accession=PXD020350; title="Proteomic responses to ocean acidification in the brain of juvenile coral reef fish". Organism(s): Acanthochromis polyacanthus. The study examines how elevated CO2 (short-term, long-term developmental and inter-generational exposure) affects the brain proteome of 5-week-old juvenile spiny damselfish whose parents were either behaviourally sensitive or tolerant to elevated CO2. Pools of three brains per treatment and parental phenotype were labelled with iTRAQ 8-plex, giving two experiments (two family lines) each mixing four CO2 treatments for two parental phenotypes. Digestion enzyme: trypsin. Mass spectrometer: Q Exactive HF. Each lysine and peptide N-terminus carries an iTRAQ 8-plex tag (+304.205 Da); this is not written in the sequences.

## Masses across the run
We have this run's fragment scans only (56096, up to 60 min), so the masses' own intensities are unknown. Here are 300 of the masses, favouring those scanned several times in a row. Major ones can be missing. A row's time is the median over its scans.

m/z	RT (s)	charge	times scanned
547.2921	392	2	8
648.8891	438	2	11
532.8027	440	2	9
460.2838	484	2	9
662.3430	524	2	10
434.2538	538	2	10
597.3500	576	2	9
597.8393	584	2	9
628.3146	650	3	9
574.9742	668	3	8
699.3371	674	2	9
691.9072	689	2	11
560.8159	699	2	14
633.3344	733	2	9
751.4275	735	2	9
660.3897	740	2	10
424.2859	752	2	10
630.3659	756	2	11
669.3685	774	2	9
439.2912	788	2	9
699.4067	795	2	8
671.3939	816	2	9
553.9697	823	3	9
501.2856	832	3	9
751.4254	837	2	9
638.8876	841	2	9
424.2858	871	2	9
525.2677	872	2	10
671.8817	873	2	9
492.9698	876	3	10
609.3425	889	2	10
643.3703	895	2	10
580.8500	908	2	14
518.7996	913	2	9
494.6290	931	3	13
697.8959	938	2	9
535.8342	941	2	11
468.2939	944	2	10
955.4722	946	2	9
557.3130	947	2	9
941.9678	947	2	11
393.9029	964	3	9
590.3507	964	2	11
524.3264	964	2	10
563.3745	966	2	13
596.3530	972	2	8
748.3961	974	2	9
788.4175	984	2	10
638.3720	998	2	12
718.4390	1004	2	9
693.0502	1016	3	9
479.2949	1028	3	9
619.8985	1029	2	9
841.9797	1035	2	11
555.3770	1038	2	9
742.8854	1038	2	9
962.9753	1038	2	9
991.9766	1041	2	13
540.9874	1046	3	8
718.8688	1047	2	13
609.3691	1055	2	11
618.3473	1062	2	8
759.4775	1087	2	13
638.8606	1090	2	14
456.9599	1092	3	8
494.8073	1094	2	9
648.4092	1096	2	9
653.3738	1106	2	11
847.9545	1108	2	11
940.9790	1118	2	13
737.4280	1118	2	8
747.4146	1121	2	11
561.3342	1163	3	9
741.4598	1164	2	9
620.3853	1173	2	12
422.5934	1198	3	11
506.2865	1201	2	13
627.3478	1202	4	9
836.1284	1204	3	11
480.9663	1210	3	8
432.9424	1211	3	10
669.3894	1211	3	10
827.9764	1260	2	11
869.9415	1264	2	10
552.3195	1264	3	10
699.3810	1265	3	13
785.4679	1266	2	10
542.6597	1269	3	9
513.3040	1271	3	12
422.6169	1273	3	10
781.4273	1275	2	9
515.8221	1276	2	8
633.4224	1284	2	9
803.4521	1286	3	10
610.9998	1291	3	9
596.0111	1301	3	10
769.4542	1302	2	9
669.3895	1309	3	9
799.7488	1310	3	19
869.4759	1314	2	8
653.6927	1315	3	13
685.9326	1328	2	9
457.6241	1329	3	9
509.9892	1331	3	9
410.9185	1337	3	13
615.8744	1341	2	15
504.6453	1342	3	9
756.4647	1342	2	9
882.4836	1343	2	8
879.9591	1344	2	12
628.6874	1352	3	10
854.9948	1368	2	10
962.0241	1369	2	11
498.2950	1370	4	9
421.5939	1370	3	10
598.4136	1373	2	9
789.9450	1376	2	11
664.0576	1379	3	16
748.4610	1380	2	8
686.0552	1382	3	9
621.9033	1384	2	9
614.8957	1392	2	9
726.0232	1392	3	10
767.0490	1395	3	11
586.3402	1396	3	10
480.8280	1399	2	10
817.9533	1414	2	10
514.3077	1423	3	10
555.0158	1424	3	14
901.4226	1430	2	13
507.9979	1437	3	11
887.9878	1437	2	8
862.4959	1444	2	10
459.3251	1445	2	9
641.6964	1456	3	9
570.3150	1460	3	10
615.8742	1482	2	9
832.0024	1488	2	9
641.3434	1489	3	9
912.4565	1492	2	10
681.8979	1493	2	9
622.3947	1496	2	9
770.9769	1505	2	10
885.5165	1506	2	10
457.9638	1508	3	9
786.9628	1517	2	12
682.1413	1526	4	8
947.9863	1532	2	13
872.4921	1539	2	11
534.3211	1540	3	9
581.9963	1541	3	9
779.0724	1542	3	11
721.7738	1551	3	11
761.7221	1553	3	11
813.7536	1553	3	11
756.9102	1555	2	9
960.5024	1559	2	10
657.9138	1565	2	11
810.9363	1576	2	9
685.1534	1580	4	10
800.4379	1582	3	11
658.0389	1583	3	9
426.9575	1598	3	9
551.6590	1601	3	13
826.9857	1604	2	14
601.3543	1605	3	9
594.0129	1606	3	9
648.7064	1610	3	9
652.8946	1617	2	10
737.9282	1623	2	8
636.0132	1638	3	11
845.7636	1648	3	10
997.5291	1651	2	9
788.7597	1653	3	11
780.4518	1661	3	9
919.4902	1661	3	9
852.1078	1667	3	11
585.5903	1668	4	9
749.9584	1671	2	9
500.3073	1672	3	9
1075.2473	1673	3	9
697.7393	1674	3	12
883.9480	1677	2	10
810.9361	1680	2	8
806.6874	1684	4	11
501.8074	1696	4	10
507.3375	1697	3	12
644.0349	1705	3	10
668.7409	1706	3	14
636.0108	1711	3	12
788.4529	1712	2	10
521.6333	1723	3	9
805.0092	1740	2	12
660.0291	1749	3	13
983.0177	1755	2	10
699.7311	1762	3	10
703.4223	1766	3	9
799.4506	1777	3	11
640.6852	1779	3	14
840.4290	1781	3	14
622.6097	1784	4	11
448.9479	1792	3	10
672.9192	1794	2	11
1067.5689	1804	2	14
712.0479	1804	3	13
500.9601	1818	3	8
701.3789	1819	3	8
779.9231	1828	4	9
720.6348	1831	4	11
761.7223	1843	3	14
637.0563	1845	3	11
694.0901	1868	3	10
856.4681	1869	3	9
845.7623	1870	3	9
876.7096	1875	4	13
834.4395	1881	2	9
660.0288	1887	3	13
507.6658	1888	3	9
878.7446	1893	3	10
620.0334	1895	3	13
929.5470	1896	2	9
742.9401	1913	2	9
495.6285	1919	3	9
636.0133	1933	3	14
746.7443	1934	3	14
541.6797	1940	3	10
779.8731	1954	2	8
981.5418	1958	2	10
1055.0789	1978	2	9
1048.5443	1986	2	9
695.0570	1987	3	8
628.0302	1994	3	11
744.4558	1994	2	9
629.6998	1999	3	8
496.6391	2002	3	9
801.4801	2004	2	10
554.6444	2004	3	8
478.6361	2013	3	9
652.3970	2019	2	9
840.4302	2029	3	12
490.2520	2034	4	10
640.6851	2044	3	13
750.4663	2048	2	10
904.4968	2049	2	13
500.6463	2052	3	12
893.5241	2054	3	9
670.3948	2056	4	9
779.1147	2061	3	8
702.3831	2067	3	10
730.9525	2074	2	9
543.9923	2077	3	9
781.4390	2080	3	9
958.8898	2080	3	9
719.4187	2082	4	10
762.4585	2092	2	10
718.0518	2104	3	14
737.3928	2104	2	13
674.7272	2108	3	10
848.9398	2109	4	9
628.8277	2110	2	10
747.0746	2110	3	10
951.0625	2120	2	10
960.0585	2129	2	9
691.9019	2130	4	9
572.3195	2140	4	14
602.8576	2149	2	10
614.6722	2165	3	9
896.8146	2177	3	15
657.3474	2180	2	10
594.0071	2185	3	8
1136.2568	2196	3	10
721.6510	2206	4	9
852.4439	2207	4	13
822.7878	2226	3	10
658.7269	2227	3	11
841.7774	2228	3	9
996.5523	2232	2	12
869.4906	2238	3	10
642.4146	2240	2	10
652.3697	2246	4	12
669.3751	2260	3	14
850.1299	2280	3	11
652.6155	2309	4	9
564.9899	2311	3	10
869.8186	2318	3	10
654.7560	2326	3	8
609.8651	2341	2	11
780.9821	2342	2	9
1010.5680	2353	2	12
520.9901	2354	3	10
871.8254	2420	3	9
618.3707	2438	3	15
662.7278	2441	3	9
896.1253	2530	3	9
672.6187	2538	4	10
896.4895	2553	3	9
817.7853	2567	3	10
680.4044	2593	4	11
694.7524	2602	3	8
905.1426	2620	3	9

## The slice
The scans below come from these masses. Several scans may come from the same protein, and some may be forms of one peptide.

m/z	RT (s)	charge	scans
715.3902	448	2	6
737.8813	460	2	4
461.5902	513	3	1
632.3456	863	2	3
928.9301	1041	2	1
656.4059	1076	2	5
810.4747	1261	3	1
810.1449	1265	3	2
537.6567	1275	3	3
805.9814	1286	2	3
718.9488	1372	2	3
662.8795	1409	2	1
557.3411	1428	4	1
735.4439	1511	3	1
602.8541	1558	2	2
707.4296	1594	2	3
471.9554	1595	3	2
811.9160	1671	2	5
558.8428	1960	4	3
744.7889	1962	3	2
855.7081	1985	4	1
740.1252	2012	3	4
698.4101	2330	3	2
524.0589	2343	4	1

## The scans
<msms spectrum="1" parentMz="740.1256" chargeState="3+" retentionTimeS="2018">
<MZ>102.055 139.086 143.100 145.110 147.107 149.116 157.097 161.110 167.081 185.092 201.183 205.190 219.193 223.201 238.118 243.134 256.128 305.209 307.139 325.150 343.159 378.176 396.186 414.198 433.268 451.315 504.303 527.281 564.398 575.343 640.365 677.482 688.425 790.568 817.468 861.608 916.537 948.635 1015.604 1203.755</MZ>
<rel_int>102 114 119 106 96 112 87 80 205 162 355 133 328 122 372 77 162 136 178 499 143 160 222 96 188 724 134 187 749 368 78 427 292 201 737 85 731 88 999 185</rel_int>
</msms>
ID: QAAIEVVPSASALIIK, firm
Source protein: Ribosomal protein L12 (A0A3Q1G035)
Labelled peaks: y1 +K (451.315) | y2 +I (564.398) | y3 +I (677.482) | y4 +L (790.568) | y5 +A (861.608) | y6 +S (948.635) | y9 +PSA (1203.755) | b1 +Q (433.268) | b2 +A (504.303) | b3 +A (575.343) | b4 +I (688.425) | b5 +E (817.468) | b6 +V (916.537) | b7 +V (1015.604) | int. PS-28 (157.097) | int. PS-18 (167.081) | int. PS (185.092) | int. PSA-18 (238.118) | int. IE (243.134) | int. PSA (256.128) | int. PSAS (343.159) | int. PSASA (414.198) | int. PSASAL (527.281) | Imm-E (102.055) | tag ion (305.209)

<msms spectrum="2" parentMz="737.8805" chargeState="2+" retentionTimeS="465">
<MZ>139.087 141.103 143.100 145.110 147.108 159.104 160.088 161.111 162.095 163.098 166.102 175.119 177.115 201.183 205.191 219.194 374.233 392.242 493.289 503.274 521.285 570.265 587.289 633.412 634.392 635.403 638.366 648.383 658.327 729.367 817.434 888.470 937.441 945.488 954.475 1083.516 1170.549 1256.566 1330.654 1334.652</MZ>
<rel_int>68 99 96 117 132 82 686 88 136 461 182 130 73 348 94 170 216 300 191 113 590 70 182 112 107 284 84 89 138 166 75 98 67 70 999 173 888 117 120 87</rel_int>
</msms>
ID: SEPQAAGPNSGR, firm
Source protein: small monomeric GTPase (A0A3Q1FNP6)
Labelled peaks: y1 +R (175.119) | y6 (587.289) | y7 +A (658.327) | y8 +A (729.367) | y10 +PQ (954.475) | y11 +E (1083.516) | b1 +S (392.242) | b2 +E (521.285) | b5 +PQA (817.434) | b6 +A (888.470) | b7 +G (945.488) | y6-17 (570.265) | y10-17 (937.441) | b2-18 (503.274) | a2 (493.289)

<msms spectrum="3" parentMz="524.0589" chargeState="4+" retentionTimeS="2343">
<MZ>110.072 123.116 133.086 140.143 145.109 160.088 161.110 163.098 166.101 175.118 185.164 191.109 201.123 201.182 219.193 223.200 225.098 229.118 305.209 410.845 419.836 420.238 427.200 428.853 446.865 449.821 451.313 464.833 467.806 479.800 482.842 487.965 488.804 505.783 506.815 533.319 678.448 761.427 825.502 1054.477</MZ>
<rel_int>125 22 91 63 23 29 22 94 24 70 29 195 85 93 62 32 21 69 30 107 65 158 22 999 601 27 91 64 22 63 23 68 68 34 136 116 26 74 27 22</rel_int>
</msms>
ID: DLLDLVASHFNLK, firm
Source protein: FERM domain containing 4A (A0A3Q1GNT6)
Labelled peaks: y1 +K (451.313) | y3 +NL (678.448) | y4 +F (825.502) | b1 +D (420.238) | b2 +L (533.319) | b4 +LD (761.427) | Imm-H (110.072) | tag ion (305.209)

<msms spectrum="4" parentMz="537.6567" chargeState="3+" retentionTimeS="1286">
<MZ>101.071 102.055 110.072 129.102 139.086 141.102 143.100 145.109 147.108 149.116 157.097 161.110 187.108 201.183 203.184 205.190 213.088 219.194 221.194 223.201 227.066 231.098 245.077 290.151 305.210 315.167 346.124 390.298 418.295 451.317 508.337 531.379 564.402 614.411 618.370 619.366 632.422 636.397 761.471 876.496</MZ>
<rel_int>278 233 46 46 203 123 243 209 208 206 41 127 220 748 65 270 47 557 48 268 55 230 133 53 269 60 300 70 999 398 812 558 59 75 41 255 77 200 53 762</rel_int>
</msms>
ID: LITEDVQGK, firm
Source protein: Small ribosomal subunit protein eS1 (RPS3A, A0A3Q1GNX5)
Labelled peaks: y1 +K (451.317) | y2 +G (508.337) | y3 +Q (636.397) | b1 +L (418.295) | b2 +I (531.379) | b3 +T (632.422) | b4 +E (761.471) | b5 +D (876.496) | y3-17 (619.366) | b3-18 (614.411) | a1 (390.298) | int. TE-18 (213.088) | int. ED-18 (227.066) | int. TE (231.098) | int. ED (245.077) | int. TED (346.124) | Imm-Q (101.071) | Imm-E (102.055) | tag ion (305.210)

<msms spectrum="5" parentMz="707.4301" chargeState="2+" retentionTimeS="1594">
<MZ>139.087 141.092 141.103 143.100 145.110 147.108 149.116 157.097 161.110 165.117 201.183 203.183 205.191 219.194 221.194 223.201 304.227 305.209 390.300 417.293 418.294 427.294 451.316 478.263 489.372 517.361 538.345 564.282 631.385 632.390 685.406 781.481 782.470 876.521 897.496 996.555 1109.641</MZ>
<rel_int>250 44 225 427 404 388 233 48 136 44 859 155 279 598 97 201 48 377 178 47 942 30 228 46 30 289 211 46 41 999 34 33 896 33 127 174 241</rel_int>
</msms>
ID: IVDPFSK, firm
Source protein: Small ribosomal subunit protein eS1 (RPS3A, A0A3Q1GNX5)
Labelled peaks: y1 +K (451.316) | y2 +S (538.345) | y3 +F (685.406) | y4 +P (782.470) | y5 +D (897.496) | y6 +V (996.555) | b1 +I (418.294) | b2 +V (517.361) | b3 +D (632.390) | b5 +PF (876.521) | a1 (390.300) | a2 (489.372) | tag ion (305.209)

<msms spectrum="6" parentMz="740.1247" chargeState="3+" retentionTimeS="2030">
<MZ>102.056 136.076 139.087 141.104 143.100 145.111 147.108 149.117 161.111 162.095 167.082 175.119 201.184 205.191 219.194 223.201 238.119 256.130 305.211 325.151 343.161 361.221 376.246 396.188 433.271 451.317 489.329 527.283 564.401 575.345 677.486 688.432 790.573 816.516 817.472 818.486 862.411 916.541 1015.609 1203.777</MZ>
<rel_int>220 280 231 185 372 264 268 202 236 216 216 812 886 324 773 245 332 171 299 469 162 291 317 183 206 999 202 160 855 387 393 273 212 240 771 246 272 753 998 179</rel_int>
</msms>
Same precursor as scan 1 and at about the same time. Shared peaks include that scan's b4, b5, b6, b7, y1, y2, y3 and y4.
ID: QAAIEVVPSASALIIK, firm
Source protein: Ribosomal protein L12 (A0A3Q1G035)
Labelled peaks: y1 +K (451.317) | y2 +I (564.401) | y3 +I (677.486) | y4 +L (790.573) | b1 +Q (433.271) | b3 +AA (575.345) | b4 +I (688.432) | b5 +E (817.472) | b6 +V (916.541) | b7 +V (1015.609) | int. PSA-18 (238.119) | int. PSA (256.130) | int. PSAS (343.161) | int. PSASAL (527.283) | Imm-E (102.056) | tag ion (305.211)

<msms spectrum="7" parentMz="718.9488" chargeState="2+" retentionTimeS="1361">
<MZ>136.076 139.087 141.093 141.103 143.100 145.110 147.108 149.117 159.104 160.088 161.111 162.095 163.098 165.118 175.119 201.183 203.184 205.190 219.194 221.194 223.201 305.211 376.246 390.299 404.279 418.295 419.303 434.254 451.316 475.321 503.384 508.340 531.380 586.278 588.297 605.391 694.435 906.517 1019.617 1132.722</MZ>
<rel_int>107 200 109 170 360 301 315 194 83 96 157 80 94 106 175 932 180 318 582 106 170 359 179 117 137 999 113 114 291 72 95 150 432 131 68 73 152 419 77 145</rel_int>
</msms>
ID: LIPDSVGK, firm
Source protein: Small ribosomal subunit protein eS1 (RPS3A, A0A3Q1GNX5)
Labelled peaks: y1 +K (451.316) | y2 +G (508.340) | y4 +SV (694.435) | y6 +PD (906.517) | b1 +L (418.295) | b2 +I (531.380) | a1 (390.299) | a2 (503.384) | tag ion (305.211)

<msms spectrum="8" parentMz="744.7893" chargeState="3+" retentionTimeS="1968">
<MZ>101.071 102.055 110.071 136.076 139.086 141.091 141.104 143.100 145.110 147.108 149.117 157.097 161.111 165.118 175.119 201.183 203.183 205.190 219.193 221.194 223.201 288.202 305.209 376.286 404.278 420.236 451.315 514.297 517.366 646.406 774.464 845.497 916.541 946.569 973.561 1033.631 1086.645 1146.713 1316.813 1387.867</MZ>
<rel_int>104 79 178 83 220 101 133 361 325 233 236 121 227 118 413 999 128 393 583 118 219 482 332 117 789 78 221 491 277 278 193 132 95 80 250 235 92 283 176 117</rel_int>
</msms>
ID: VLEQAAGILSKPELR, firm
Source protein: Saccharopine dehydrogenase-like oxidoreductase (A0A3Q1GJU8)
Labelled peaks: y1 +R (175.119) | y2 +L (288.202) | y4 +PE (514.297) | y6 +SK (1033.631) | y7 +L (1146.713) | y9 +GI (1316.813) | y10 +A (1387.867) | b1 +V (404.278) | b2 +L (517.366) | b3 +E (646.406) | b4 +Q (774.464) | b5 +A (845.497) | b6 +A (916.541) | b7 +G (973.561) | b8 +I (1086.645) | a1 (376.286) | Imm-Q (101.071) | Imm-E (102.055)

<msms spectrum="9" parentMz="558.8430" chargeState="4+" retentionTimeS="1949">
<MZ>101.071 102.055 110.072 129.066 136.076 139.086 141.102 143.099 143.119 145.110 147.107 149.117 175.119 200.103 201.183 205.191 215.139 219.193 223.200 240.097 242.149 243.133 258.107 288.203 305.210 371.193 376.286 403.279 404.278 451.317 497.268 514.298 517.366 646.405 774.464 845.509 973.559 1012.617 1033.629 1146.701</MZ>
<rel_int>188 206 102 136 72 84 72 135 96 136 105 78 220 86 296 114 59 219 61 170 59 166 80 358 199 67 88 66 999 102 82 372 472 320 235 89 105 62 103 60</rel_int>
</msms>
Same neutral mass as scan 8, in a different charge state and at about the same time. Shared peaks include scan 8's b4, b5, b7, y1, y2, y4, y6 and y7.
ID: VLEQAAGILSKPELR, firm
Source protein: Saccharopine dehydrogenase-like oxidoreductase (A0A3Q1GJU8)
Labelled peaks: y1 +R (175.119) | y2 +L (288.203) | y4 +PE (514.298) | y6 +SK (1033.629) | y7 +L (1146.701) | b1 +V (404.278) | b2 +L (517.366) | b3 +E (646.405) | b4 +Q (774.464) | b5 +A (845.509) | b7 +AG (973.559) | y4-17 (497.268) | a1 (376.286) | int. AG (129.066) | int. QA (200.103) | int. LE-28 (215.139) | int. EQ-18 (240.097) | int. AGI (242.149) | int. LE (243.133) | int. EQ (258.107) | int. LEQ (371.193) | Imm-Q (101.071) | Imm-E (102.055) | tag ion (305.210)

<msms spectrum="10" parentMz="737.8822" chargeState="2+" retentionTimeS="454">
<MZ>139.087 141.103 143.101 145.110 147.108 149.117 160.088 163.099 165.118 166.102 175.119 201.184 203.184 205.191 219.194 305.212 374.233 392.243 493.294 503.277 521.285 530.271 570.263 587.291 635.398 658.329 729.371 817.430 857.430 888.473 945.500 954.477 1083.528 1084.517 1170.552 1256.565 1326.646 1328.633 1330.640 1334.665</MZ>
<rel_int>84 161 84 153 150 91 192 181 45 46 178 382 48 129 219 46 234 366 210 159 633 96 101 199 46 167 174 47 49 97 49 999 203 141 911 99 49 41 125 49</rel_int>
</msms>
The same precursor as scan 2 and at about the same time. Recurring here: that scan's b6, b7, y1, y6, y7, y8, y10 and y11.
ID: SEPQAAGPNSGR, firm
Source protein: small monomeric GTPase (A0A3Q1FNP6)
Labelled peaks: y1 +R (175.119) | y5 (530.271) | y6 +G (587.291) | y7 +A (658.329) | y8 +A (729.371) | y9 +Q (857.430) | y10 +P (954.477) | y11 +E (1083.528) | b1 +S (392.243) | b2 +E (521.285) | b5 +PQA (817.430) | b6 +A (888.473) | b7 +G (945.500) | y6-17 (570.263) | b2-18 (503.277) | a2 (493.294) | tag ion (305.212)

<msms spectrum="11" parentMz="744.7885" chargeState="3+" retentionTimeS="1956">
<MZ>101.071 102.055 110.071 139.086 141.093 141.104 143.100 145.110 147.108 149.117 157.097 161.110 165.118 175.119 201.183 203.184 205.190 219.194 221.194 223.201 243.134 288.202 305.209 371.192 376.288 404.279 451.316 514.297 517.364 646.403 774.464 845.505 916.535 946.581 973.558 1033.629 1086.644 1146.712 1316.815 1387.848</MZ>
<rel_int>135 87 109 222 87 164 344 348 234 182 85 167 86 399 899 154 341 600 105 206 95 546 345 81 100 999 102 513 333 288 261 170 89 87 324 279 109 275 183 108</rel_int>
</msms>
Same neutral mass as scan 9, at another charge and at about the same time. The peaks in common include scan 9's b4, b5, b7, y1, y2, y4, y6 and y7.
ID: VLEQAAGILSKPELR, firm
Source protein: Saccharopine dehydrogenase-like oxidoreductase (A0A3Q1GJU8)
Labelled peaks: y1 +R (175.119) | y2 +L (288.202) | y4 +PE (514.297) | y6 +SK (1033.629) | y7 +L (1146.712) | y9 +GI (1316.815) | y10 +A (1387.848) | b1 +V (404.279) | b2 +L (517.364) | b3 +E (646.403) | b4 +Q (774.464) | b5 +A (845.505) | b6 +A (916.535) | b7 +G (973.558) | b8 +I (1086.644) | a1 (376.288) | int. LE (243.134) | int. LEQ (371.192) | Imm-Q (101.071) | Imm-E (102.055) | tag ion (305.209)

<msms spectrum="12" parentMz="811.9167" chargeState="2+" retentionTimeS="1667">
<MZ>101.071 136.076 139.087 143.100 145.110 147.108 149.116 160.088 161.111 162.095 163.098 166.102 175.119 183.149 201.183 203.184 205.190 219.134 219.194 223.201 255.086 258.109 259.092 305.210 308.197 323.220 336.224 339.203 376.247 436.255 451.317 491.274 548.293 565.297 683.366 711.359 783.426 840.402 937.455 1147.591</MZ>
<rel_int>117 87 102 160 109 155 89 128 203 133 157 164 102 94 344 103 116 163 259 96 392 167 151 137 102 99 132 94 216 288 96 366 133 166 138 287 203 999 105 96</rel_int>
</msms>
ID: ADGYEPPIQETV, firm
Source protein: Small ribosomal subunit protein eS1 (RPS3A, A0A3Q1GNX5)
Labelled peaks: y2 +TV (219.134) | y7 (783.426) | b1 +A (376.247) | b2 +D (491.274) | b3 +G (548.293) | b4 +Y (711.359) | b5 +E (840.402) | b6 +P (937.455) | b8 +PI (1147.591) | a4 (683.366) | int. PPI (308.197) | int. PIQ (339.203) | int. PPIQ (436.255) | int. PPIQE (565.297) | Imm-Q (101.071) | Imm-Y (136.076) | tag ion (305.210)

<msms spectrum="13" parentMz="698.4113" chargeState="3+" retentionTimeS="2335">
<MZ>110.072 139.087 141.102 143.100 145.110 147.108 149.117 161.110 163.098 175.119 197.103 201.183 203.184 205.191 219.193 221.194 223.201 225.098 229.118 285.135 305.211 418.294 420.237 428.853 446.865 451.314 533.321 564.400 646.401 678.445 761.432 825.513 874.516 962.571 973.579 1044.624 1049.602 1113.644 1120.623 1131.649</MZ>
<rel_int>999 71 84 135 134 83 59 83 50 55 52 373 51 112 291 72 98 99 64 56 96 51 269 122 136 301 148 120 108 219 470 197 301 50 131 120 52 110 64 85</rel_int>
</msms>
The same neutral mass as scan 3, in a different charge state and at about the same time. The peaks in common include that scan's b1, b2, b4, y1, y3 and y4.
ID: DLLDLVASHFNLK, firm
Source protein: FERM domain containing 4A (A0A3Q1GNT6)
Labelled peaks: y1 +K (451.314) | y2 +L (564.400) | y3 +N (678.445) | y4 +F (825.513) | y5 +H (962.571) | y6 +S (1049.602) | y7 +A (1120.623) | b1 +D (420.237) | b2 +L (533.321) | b3 +L (646.401) | b4 +D (761.432) | b5 +L (874.516) | b6 +V (973.579) | b7 +A (1044.624) | b8 +S (1131.649) | b8-18 (1113.644) | int. SH-28 (197.103) | int. SH (225.098) | int. LD (229.118) | int. HF (285.135) | Imm-H (110.072) | tag ion (305.211)

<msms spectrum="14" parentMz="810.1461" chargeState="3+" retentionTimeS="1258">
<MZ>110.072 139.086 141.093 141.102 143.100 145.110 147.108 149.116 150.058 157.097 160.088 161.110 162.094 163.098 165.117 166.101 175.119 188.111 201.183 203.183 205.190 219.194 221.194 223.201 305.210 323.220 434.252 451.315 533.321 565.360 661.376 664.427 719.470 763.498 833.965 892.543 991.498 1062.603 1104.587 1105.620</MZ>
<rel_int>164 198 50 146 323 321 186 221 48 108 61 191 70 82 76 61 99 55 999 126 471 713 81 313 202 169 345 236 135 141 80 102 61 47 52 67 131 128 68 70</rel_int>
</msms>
ID: EVQTNDLKEVVNK, firm
Source protein: Small ribosomal subunit protein eS1 (RPS3A, A0A3Q1GNX5)
Labelled peaks: y1 +K (451.315) | y2 +N (565.360) | y3 +V (664.427) | y4 +V (763.498) | y5 +E (892.543) | y7^2+ +LK (719.470) | b1 +E (434.252) | b2 +V (533.321) | b3 +Q (661.376) | b6 +TND (991.498) | b7 +L (1104.587) | tag ion (305.210)

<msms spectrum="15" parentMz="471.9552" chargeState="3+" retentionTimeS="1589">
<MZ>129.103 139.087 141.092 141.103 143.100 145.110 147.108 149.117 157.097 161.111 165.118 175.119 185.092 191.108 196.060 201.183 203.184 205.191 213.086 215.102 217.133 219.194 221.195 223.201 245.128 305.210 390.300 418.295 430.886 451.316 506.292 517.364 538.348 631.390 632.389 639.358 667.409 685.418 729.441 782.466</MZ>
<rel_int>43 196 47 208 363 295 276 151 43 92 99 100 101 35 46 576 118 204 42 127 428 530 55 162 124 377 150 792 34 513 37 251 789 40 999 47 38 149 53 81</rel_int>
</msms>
The same neutral mass as scan 5, at another charge and at about the same time. Recurring here: scan 5's b1, b2, b3, y1, y2, y3 and y4.
ID: IVDPFSK, firm
Source protein: Small ribosomal subunit protein eS1 (RPS3A, A0A3Q1GNX5)
Labelled peaks: y1 +K (451.316) | y2 +S (538.348) | y3 +F (685.418) | y4 +P (782.466) | b1 +I (418.295) | b2 +V (517.364) | b3 +D (632.389) | b4 +P (729.441) | y3-18 (667.409) | a1 (390.300) | int. DP-28 (185.092) | int. DP (213.086) | int. VD (215.102) | int. PF-28 (217.133) | int. PF (245.128) | tag ion (305.210)

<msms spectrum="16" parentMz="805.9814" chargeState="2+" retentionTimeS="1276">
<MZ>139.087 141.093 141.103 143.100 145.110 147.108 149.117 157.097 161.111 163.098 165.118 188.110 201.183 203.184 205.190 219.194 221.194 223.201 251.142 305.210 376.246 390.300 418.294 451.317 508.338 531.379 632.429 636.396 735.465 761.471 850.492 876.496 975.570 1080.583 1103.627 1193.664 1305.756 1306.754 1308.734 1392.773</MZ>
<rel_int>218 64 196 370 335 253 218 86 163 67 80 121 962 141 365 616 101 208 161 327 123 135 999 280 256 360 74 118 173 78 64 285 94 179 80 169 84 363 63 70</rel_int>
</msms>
Same neutral mass as scan 4, at another charge and at about the same time. The peaks in common include that scan's b1, b2, b3, b4, b5, y1, y2 and y3.
ID: LITEDVQGK, firm
Source protein: Small ribosomal subunit protein eS1 (RPS3A, A0A3Q1GNX5)
Labelled peaks: y1 +K (451.317) | y2 +G (508.338) | y3 +Q (636.396) | y4 +V (735.465) | y5 +D (850.492) | y7 +TE (1080.583) | y8 +I (1193.664) | b1 +L (418.294) | b2 +I (531.379) | b3 +T (632.429) | b4 +E (761.471) | b5 +D (876.496) | b6 +V (975.570) | b7 +Q (1103.627) | a1 (390.300) | tag ion (305.210)

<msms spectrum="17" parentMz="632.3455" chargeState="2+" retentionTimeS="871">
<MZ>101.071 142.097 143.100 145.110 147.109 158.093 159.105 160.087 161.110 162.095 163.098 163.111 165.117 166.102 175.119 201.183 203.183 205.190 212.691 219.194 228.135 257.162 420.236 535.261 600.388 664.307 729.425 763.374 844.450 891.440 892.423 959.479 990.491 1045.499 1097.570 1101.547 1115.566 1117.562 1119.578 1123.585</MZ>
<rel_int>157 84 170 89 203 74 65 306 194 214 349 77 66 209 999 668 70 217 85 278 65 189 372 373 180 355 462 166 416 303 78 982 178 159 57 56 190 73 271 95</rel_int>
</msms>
ID: DDEVQVVR, firm
Source protein: Ribosomal protein L26 (A0A3Q1FDD3)
Labelled peaks: y1 +R (175.119) | y5 (600.388) | y6 +E (729.425) | y7 +D (844.450) | b1 +D (420.236) | b2 +D (535.261) | b3 +E (664.307) | b4 +V (763.374) | b5 +Q (891.440) | b6 +V (990.491) | y1-17 (158.093) | y2-17 (257.162) | int. VQ (228.135) | Imm-Q (101.071)

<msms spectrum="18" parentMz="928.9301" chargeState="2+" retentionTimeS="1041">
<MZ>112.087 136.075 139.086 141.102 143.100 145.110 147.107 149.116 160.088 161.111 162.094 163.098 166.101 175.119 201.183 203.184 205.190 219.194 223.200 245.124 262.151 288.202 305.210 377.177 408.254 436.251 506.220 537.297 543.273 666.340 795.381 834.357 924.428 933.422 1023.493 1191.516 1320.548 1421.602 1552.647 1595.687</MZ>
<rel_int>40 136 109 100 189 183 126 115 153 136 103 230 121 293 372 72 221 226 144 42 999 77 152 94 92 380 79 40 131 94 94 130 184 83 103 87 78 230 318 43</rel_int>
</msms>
ID: MTEEEVAQEEDSR, firm
Source protein: Plexin b2a, tandem duplicate 1 (A0A3Q1FLG2)
Labelled peaks: y1 +R (175.119) | y2 +S (262.151) | y3 +D (377.177) | y4 +E (506.220) | y7 +AQE (834.357) | y8 +V (933.422) | y10 +EE (1191.516) | y11 +E (1320.548) | y12 +T (1421.602) | b1 +M (436.251) | b2 +T (537.297) | b3 +E (666.340) | b4 +E (795.381) | b5 +E (924.428) | b6 +V (1023.493) | b11 (1595.687) | y2-17 (245.124) | a1 (408.254) | Imm-R-17 (112.087) | tag ion (305.210)

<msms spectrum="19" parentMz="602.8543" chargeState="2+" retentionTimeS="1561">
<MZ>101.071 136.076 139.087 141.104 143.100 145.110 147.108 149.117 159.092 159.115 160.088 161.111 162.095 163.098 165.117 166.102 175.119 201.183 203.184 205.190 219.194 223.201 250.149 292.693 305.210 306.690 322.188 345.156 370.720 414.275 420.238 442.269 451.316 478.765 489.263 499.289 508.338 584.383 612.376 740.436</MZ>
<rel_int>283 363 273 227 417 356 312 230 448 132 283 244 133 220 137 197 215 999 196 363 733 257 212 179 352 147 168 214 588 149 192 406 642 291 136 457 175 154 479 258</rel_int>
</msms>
ID: HGIQFSVI, good
Source protein: Saccharopine dehydrogenase-like oxidoreductase (A0A3Q1GJU8)
Labelled peaks: b1 +H (442.269) | b2 +G (499.289) | b3 +I (612.376) | b4 +Q (740.436) | b4^2+ (370.720) | b6-18^2+ (478.765) | a1 (414.275) | a3 (584.383) | Imm-Q (101.071) | tag ion (305.210)

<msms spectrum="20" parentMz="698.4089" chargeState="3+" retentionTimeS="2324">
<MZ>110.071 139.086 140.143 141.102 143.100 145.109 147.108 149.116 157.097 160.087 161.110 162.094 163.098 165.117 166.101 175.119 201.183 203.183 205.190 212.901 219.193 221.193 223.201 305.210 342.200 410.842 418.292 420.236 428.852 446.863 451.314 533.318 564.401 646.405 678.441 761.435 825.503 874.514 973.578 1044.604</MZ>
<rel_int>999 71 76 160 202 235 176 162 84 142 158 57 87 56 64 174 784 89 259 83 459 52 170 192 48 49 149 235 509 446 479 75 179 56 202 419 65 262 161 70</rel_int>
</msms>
Same neutral mass as scan 3, in a different charge state and at about the same time. Recurring here: scan 3's b1, b2, b4, y1, y3 and y4.
ID: DLLDLVASHFNLK, firm
Source protein: FERM domain containing 4A (A0A3Q1GNT6)
Labelled peaks: y1 +K (451.314) | y2 +L (564.401) | y3 +N (678.441) | y4 +F (825.503) | b1 +D (420.236) | b2 +L (533.318) | b3 +L (646.405) | b4 +D (761.435) | b5 +L (874.514) | b6 +V (973.578) | b7 +A (1044.604) | int. LLD (342.200) | Imm-H (110.071) | tag ion (305.210)

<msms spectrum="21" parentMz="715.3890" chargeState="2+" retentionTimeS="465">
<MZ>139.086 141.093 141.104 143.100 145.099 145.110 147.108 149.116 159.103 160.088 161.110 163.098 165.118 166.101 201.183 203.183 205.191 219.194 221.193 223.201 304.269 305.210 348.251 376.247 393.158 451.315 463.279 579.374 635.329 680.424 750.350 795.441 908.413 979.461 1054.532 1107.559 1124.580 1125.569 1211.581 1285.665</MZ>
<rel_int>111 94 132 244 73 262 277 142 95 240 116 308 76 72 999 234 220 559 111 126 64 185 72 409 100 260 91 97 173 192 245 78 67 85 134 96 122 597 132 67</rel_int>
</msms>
ID: ASGDDTGAK, firm
Source protein: Small ribosomal subunit protein eS1 (RPS3A, A0A3Q1GNX5)
Labelled peaks: y1 +K (451.315) | y3 +GA (579.374) | y4 +T (680.424) | y5 +D (795.441) | y8 +SGD (1054.532) | b1 +A (376.247) | b2 +S (463.279) | b4 +GD (635.329) | b5 +D (750.350) | b7 +TG (908.413) | b8 +A (979.461) | a1 (348.251) | tag ion (305.210)

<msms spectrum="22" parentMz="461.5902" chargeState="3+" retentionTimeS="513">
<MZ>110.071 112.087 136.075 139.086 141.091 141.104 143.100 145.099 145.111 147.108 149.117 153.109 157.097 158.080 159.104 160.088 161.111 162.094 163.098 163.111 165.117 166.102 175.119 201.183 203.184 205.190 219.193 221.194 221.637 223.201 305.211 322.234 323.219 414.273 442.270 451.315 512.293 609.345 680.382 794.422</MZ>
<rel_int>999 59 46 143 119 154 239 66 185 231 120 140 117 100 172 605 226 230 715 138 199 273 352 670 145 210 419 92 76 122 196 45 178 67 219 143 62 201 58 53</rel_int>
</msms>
ID: HFNAPSHIR, firm
Source protein: Ribosomal protein L26 (A0A3Q1FDD3)
Labelled peaks: y1 +R (175.119) | y4 +SHI (512.293) | y5 +P (609.345) | y6 +A (680.382) | y7 +N (794.422) | b1 +H (442.270) | b1^2+ (221.637) | a1 (414.273) | Imm-H (110.071) | Imm-R-17 (112.087) | tag ion (305.211)

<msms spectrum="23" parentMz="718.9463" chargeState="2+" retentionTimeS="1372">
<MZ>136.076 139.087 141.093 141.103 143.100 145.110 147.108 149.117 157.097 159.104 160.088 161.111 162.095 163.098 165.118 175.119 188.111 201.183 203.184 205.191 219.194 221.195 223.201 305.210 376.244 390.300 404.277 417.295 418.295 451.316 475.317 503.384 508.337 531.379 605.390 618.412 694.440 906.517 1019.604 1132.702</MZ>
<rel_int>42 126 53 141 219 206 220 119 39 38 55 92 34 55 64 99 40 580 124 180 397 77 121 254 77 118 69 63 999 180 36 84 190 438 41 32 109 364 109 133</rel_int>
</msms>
The same precursor as scan 7 and at about the same time. The peaks in common include that scan's b1, b2, y1, y2, y4 and y6.
ID: LIPDSVGK, firm
Source protein: Small ribosomal subunit protein eS1 (RPS3A, A0A3Q1GNX5)
Labelled peaks: y1 +K (451.316) | y2 +G (508.337) | y4 +SV (694.440) | y6 +PD (906.517) | y7 +I (1019.604) | b1 +L (418.295) | b2 +I (531.379) | a1 (390.300) | a2 (503.384) | int. VG (157.097) | tag ion (305.210)

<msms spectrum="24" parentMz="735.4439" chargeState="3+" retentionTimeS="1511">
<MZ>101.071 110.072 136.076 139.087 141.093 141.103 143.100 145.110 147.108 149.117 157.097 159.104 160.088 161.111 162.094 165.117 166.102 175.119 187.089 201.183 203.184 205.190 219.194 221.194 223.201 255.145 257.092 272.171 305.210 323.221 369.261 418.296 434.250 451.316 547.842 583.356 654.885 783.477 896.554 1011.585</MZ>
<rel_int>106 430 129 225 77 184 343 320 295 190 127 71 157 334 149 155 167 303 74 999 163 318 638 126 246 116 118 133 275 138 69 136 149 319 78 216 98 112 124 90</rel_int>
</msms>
ID: KTQQVDISIPTLPR, firm
Source protein: Plexin b2a, tandem duplicate 1 (A0A3Q1FLG2)
Labelled peaks: y1 +R (175.119) | y2 +P (272.171) | y5 +PTL (583.356) | y7 +SI (783.477) | y8 +I (896.554) | y9 +D (1011.585) | b1^2+ +K (369.261) | b4^2+ +TQQ (547.842) | b6^2+ +VD (654.885) | y2-17 (255.145) | Imm-Q (101.071) | tag ion (305.210)

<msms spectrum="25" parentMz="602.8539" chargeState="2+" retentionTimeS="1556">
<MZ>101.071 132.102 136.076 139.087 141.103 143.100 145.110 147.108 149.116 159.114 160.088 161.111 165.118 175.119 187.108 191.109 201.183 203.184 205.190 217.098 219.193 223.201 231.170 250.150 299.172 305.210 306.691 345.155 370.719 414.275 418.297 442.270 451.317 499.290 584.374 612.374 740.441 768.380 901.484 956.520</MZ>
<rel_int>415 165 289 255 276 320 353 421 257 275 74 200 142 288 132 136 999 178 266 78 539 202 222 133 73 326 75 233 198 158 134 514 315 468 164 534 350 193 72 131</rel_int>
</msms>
The same precursor as scan 19 and at about the same time. Shared peaks include scan 19's b1, b2, b3, b4 and b4^2+.
ID: HGIQFSVI, firm
Source protein: Saccharopine dehydrogenase-like oxidoreductase (A0A3Q1GJU8)
Labelled peaks: y1 +I (132.102) | y2 +V (231.170) | b1 +H (442.270) | b2 +G (499.290) | b3 +I (612.374) | b4 +Q (740.441) | b4^2+ (370.719) | b6-18 (956.520) | a1 (414.275) | a3 (584.374) | int. GIQ (299.172) | Imm-Q (101.071) | tag ion (305.210)

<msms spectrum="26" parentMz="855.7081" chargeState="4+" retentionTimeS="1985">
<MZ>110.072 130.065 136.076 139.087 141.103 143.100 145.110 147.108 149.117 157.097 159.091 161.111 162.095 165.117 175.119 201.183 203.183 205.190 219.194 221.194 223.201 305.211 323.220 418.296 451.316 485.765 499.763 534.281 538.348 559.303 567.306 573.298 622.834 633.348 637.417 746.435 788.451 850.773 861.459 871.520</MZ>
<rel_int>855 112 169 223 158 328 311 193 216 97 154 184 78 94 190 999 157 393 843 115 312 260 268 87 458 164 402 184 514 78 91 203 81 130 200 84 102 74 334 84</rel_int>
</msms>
ID: GGDVIDHFVGIKDDDELDSFVSK, firm
Source protein: Thioredoxin, mitochondrial (A0A3Q1FKL9)
Labelled peaks: y1 +K (451.316) | y2 +S (538.348) | y3 +V (637.417) | y5 +SF (871.520) | b3 +GGD (534.281) | b4 +V (633.348) | b5 +I (746.435) | b6 +D (861.459) | b7^2+ +H (499.763) | b8^2+ +F (573.298) | b9^2+ +V (622.834) | Imm-H (110.072) | tag ion (305.211)

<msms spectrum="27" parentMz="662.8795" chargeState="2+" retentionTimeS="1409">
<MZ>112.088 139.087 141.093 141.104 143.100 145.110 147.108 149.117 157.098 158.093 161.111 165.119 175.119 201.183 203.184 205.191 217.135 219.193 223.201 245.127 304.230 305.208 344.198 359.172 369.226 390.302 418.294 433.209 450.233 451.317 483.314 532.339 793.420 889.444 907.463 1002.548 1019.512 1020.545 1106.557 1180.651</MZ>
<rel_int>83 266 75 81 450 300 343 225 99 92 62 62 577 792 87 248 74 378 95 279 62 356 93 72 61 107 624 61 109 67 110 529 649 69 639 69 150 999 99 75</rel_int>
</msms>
ID: LNPFVTSSR, good
Source protein: Ribosomal protein L26 (A0A3Q1FDD3)
Labelled peaks: y1 +R (175.119) | y4 +TSS (450.233) | y7 +PFV (793.420) | y8 +N (907.463) | b1 +L (418.294) | b2 +N (532.339) | y1-17 (158.093) | y2-17 (245.127) | y8-18 (889.444) | a1 (390.302) | int. PFV (344.198) | int. NPF (359.172) | Imm-R-17 (112.088)

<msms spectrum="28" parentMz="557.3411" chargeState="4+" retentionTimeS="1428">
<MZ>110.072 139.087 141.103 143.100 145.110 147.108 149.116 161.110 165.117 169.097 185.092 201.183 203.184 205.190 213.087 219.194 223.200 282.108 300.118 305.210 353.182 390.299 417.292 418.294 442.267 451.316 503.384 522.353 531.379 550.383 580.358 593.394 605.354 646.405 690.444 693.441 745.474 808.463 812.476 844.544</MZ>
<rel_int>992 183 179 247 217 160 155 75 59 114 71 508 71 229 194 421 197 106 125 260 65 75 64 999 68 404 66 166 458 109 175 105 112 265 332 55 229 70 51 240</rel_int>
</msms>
Relative to scan 7, the neutral mass is about 789.45 Da heavier. Recurring here: scan 7's b1, b2 and y1.
ID: LIPDSVGKDIEK, firm
Source protein: Small ribosomal subunit protein eS1 (RPS3A, A0A3Q1GNX5)
Labelled peaks: y1 +K (451.316) | y2 +E (580.358) | y3 +I (693.441) | y4 +D (808.463) | b1 +L (418.294) | b2 +I (531.379) | b5-18 (812.476) | a1 (390.299) | a2 (503.384) | int. PDS-18 (282.108) | int. PDS (300.118) | int. GKD (605.354) | tag ion (305.210)

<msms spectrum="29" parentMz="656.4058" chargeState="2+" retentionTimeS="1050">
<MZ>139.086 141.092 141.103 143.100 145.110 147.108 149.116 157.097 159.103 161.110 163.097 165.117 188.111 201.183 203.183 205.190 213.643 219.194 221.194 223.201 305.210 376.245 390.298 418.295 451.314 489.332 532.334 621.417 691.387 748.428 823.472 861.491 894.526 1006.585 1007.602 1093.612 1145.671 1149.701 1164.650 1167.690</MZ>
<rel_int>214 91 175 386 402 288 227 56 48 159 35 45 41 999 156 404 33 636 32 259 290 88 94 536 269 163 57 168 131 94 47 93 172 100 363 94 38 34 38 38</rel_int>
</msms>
ID: IASDGLK, firm
Source protein: Small ribosomal subunit protein eS1 (RPS3A, A0A3Q1GNX5)
Labelled peaks: y1 +K (451.314) | y3 +GL (621.417) | y5 +SD (823.472) | y6 +A (894.526) | b1 +I (418.295) | b2 +A (489.332) | b4 +SD (691.387) | b6 +GL (861.491) | a1 (390.298) | tag ion (305.210)

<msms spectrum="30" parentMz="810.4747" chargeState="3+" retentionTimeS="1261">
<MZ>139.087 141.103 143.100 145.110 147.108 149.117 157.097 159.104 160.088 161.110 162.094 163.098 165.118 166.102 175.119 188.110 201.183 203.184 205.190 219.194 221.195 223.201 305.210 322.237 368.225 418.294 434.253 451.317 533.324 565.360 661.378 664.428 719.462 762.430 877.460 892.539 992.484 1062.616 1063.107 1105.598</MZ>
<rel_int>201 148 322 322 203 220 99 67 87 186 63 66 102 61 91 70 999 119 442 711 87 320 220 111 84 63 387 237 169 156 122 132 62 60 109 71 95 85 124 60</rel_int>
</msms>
Relative to scan 14, the neutral mass is about 0.99 Da heavier. Recurring here: that scan's b1, b2, b3, y1, y2, y3, y5 and y7^2+. Shifted by that mass: scan 14's b6 to 992.484.
ID: EVQTN[+0.9840]DLKEVVNK, firm
Source protein: Small ribosomal subunit protein eS1 (RPS3A, A0A3Q1GNX5)
Labelled peaks: y1 +K (451.317) | y2 +N (565.360) | y3 +V (664.428) | y5 +EV (892.539) | y7^2+ +LK (719.462) | b1 +E (434.253) | b2 +V (533.324) | b3 +Q (661.378) | b4 +T (762.430) | b5 +N[+0.9840] (877.460) | b6 +D (992.484) | tag ion (305.210)

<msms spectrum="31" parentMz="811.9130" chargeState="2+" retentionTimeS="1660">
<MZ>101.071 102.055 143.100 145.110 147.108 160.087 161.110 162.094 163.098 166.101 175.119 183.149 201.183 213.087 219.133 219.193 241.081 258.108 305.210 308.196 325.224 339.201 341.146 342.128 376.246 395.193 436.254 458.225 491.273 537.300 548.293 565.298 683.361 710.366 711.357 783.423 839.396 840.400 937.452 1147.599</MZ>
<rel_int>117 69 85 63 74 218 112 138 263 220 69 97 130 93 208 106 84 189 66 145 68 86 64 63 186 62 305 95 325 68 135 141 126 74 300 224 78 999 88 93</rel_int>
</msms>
Same precursor as scan 12 and at about the same time. Recurring here: that scan's b2, b3, b4, b5, b6, b8, y2 and y7.
ID: ADGYEPPIQETV, firm
Source protein: Small ribosomal subunit protein eS1 (RPS3A, A0A3Q1GNX5)
Labelled peaks: y2 +TV (219.133) | y7 (783.423) | b1 +A (376.246) | b2 +D (491.273) | b3 +G (548.293) | b4 +Y (711.357) | b5 +E (840.400) | b6 +P (937.452) | b8 +PI (1147.599) | y4-18 (458.225) | a4 (683.361) | int. QE (258.108) | int. PPI (308.196) | int. PIQ (339.201) | int. PPIQ (436.254) | int. PPIQE (565.298) | Imm-Q (101.071) | Imm-E (102.055) | tag ion (305.210)

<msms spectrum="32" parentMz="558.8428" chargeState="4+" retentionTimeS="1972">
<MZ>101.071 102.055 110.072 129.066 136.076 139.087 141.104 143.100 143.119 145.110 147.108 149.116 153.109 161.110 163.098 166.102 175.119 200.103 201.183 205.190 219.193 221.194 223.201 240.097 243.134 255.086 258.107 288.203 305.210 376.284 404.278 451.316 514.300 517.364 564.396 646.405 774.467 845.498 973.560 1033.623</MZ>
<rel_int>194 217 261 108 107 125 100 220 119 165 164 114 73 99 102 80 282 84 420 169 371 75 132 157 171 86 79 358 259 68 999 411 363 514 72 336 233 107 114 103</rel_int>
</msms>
The same precursor as scan 9 and at about the same time. Shared peaks include that scan's b3, b4, b5, b7, y1, y2, y4 and y6.
ID: VLEQAAGILSKPELR, firm
Source protein: Saccharopine dehydrogenase-like oxidoreductase (A0A3Q1GJU8)
Labelled peaks: y1 +R (175.119) | y2 +L (288.203) | y4 +PE (514.300) | y6 +SK (1033.623) | b1 +V (404.278) | b2 +L (517.364) | b3 +E (646.405) | b4 +Q (774.467) | b5 +A (845.498) | b7 +AG (973.560) | a1 (376.284) | int. AG (129.066) | int. QA (200.103) | int. EQ-18 (240.097) | int. LE (243.134) | int. EQ (258.107) | Imm-Q (101.071) | Imm-E (102.055) | tag ion (305.210)

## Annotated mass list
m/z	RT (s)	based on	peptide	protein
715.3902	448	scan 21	ASGDDTGAK	RPS3A
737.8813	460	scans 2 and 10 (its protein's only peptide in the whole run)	SEPQAAGPNSGR	small monomeric GTPase (A0A3Q1FNP6) (rests on one peptide)
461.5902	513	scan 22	HFNAPSHIR	Ribosomal protein L26 (A0A3Q1FDD3)
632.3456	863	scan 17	DDEVQVVR	Ribosomal protein L26 (A0A3Q1FDD3)
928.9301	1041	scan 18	MTEEEVAQEEDSR	Plexin b2a, tandem duplicate 1 (A0A3Q1FLG2)
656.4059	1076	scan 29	IASDGLK	RPS3A
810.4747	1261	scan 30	EVQTN[+0.9840]DLKEVVNK	RPS3A
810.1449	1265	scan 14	EVQTNDLKEVVNK	RPS3A
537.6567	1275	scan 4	LITEDVQGK	RPS3A
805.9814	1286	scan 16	LITEDVQGK	RPS3A
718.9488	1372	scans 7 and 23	LIPDSVGK	RPS3A
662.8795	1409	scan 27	LNPFVTSSR	Ribosomal protein L26 (A0A3Q1FDD3)
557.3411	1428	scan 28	LIPDSVGKDIEK	RPS3A
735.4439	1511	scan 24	KTQQVDISIPTLPR	Plexin b2a, tandem duplicate 1 (A0A3Q1FLG2)
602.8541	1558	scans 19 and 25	HGIQFSVI	Saccharopine dehydrogenase-like oxidoreductase (A0A3Q1GJU8)
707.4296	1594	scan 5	IVDPFSK	RPS3A
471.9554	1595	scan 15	IVDPFSK	RPS3A
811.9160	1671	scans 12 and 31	ADGYEPPIQETV	RPS3A
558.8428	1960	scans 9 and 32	VLEQAAGILSKPELR	Saccharopine dehydrogenase-like oxidoreductase (A0A3Q1GJU8)
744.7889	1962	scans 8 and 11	VLEQAAGILSKPELR	Saccharopine dehydrogenase-like oxidoreductase (A0A3Q1GJU8)
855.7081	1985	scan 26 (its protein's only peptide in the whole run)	GGDVIDHFVGIKDDDELDSFVSK	Thioredoxin, mitochondrial (A0A3Q1FKL9) (rests on one peptide)
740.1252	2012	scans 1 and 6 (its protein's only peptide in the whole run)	QAAIEVVPSASALIIK	Ribosomal protein L12 (A0A3Q1G035) (rests on one peptide)
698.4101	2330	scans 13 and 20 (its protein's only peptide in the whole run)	DLLDLVASHFNLK	FERM domain containing 4A (A0A3Q1GNT6) (rests on one peptide)
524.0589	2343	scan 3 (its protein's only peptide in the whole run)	DLLDLVASHFNLK	FERM domain containing 4A (A0A3Q1GNT6) (rests on one peptide)

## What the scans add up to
- Scans 4, 5, 7, 12, 14, 15, 16, 21, 23, 28, 29, 30 and 31: 8 peptides of Small ribosomal subunit protein eS1 (RPS3A, A0A3Q1GNX5). These scans cover residues 21-27, 57-63, 86-94, 175-199, 243-251 and 255-266 of its 266 residues.
- Scans 8, 9, 11, 19, 25 and 32: 2 peptides of Saccharopine dehydrogenase-like oxidoreductase (A0A3Q1GJU8). These scans cover residues 58-72 and 420-427 of its 427 residues.
- Scans 17, 22 and 27: 3 peptides of Ribosomal protein L26 (A0A3Q1FDD3). These scans cover residues 61-69, 76-84 and 110-117 of its 203 residues.
- Scans 18 and 24: 2 peptides of Plexin b2a, tandem duplicate 1 (A0A3Q1FLG2). These scans cover residues 498-511 and 675-687 of its 1808 residues.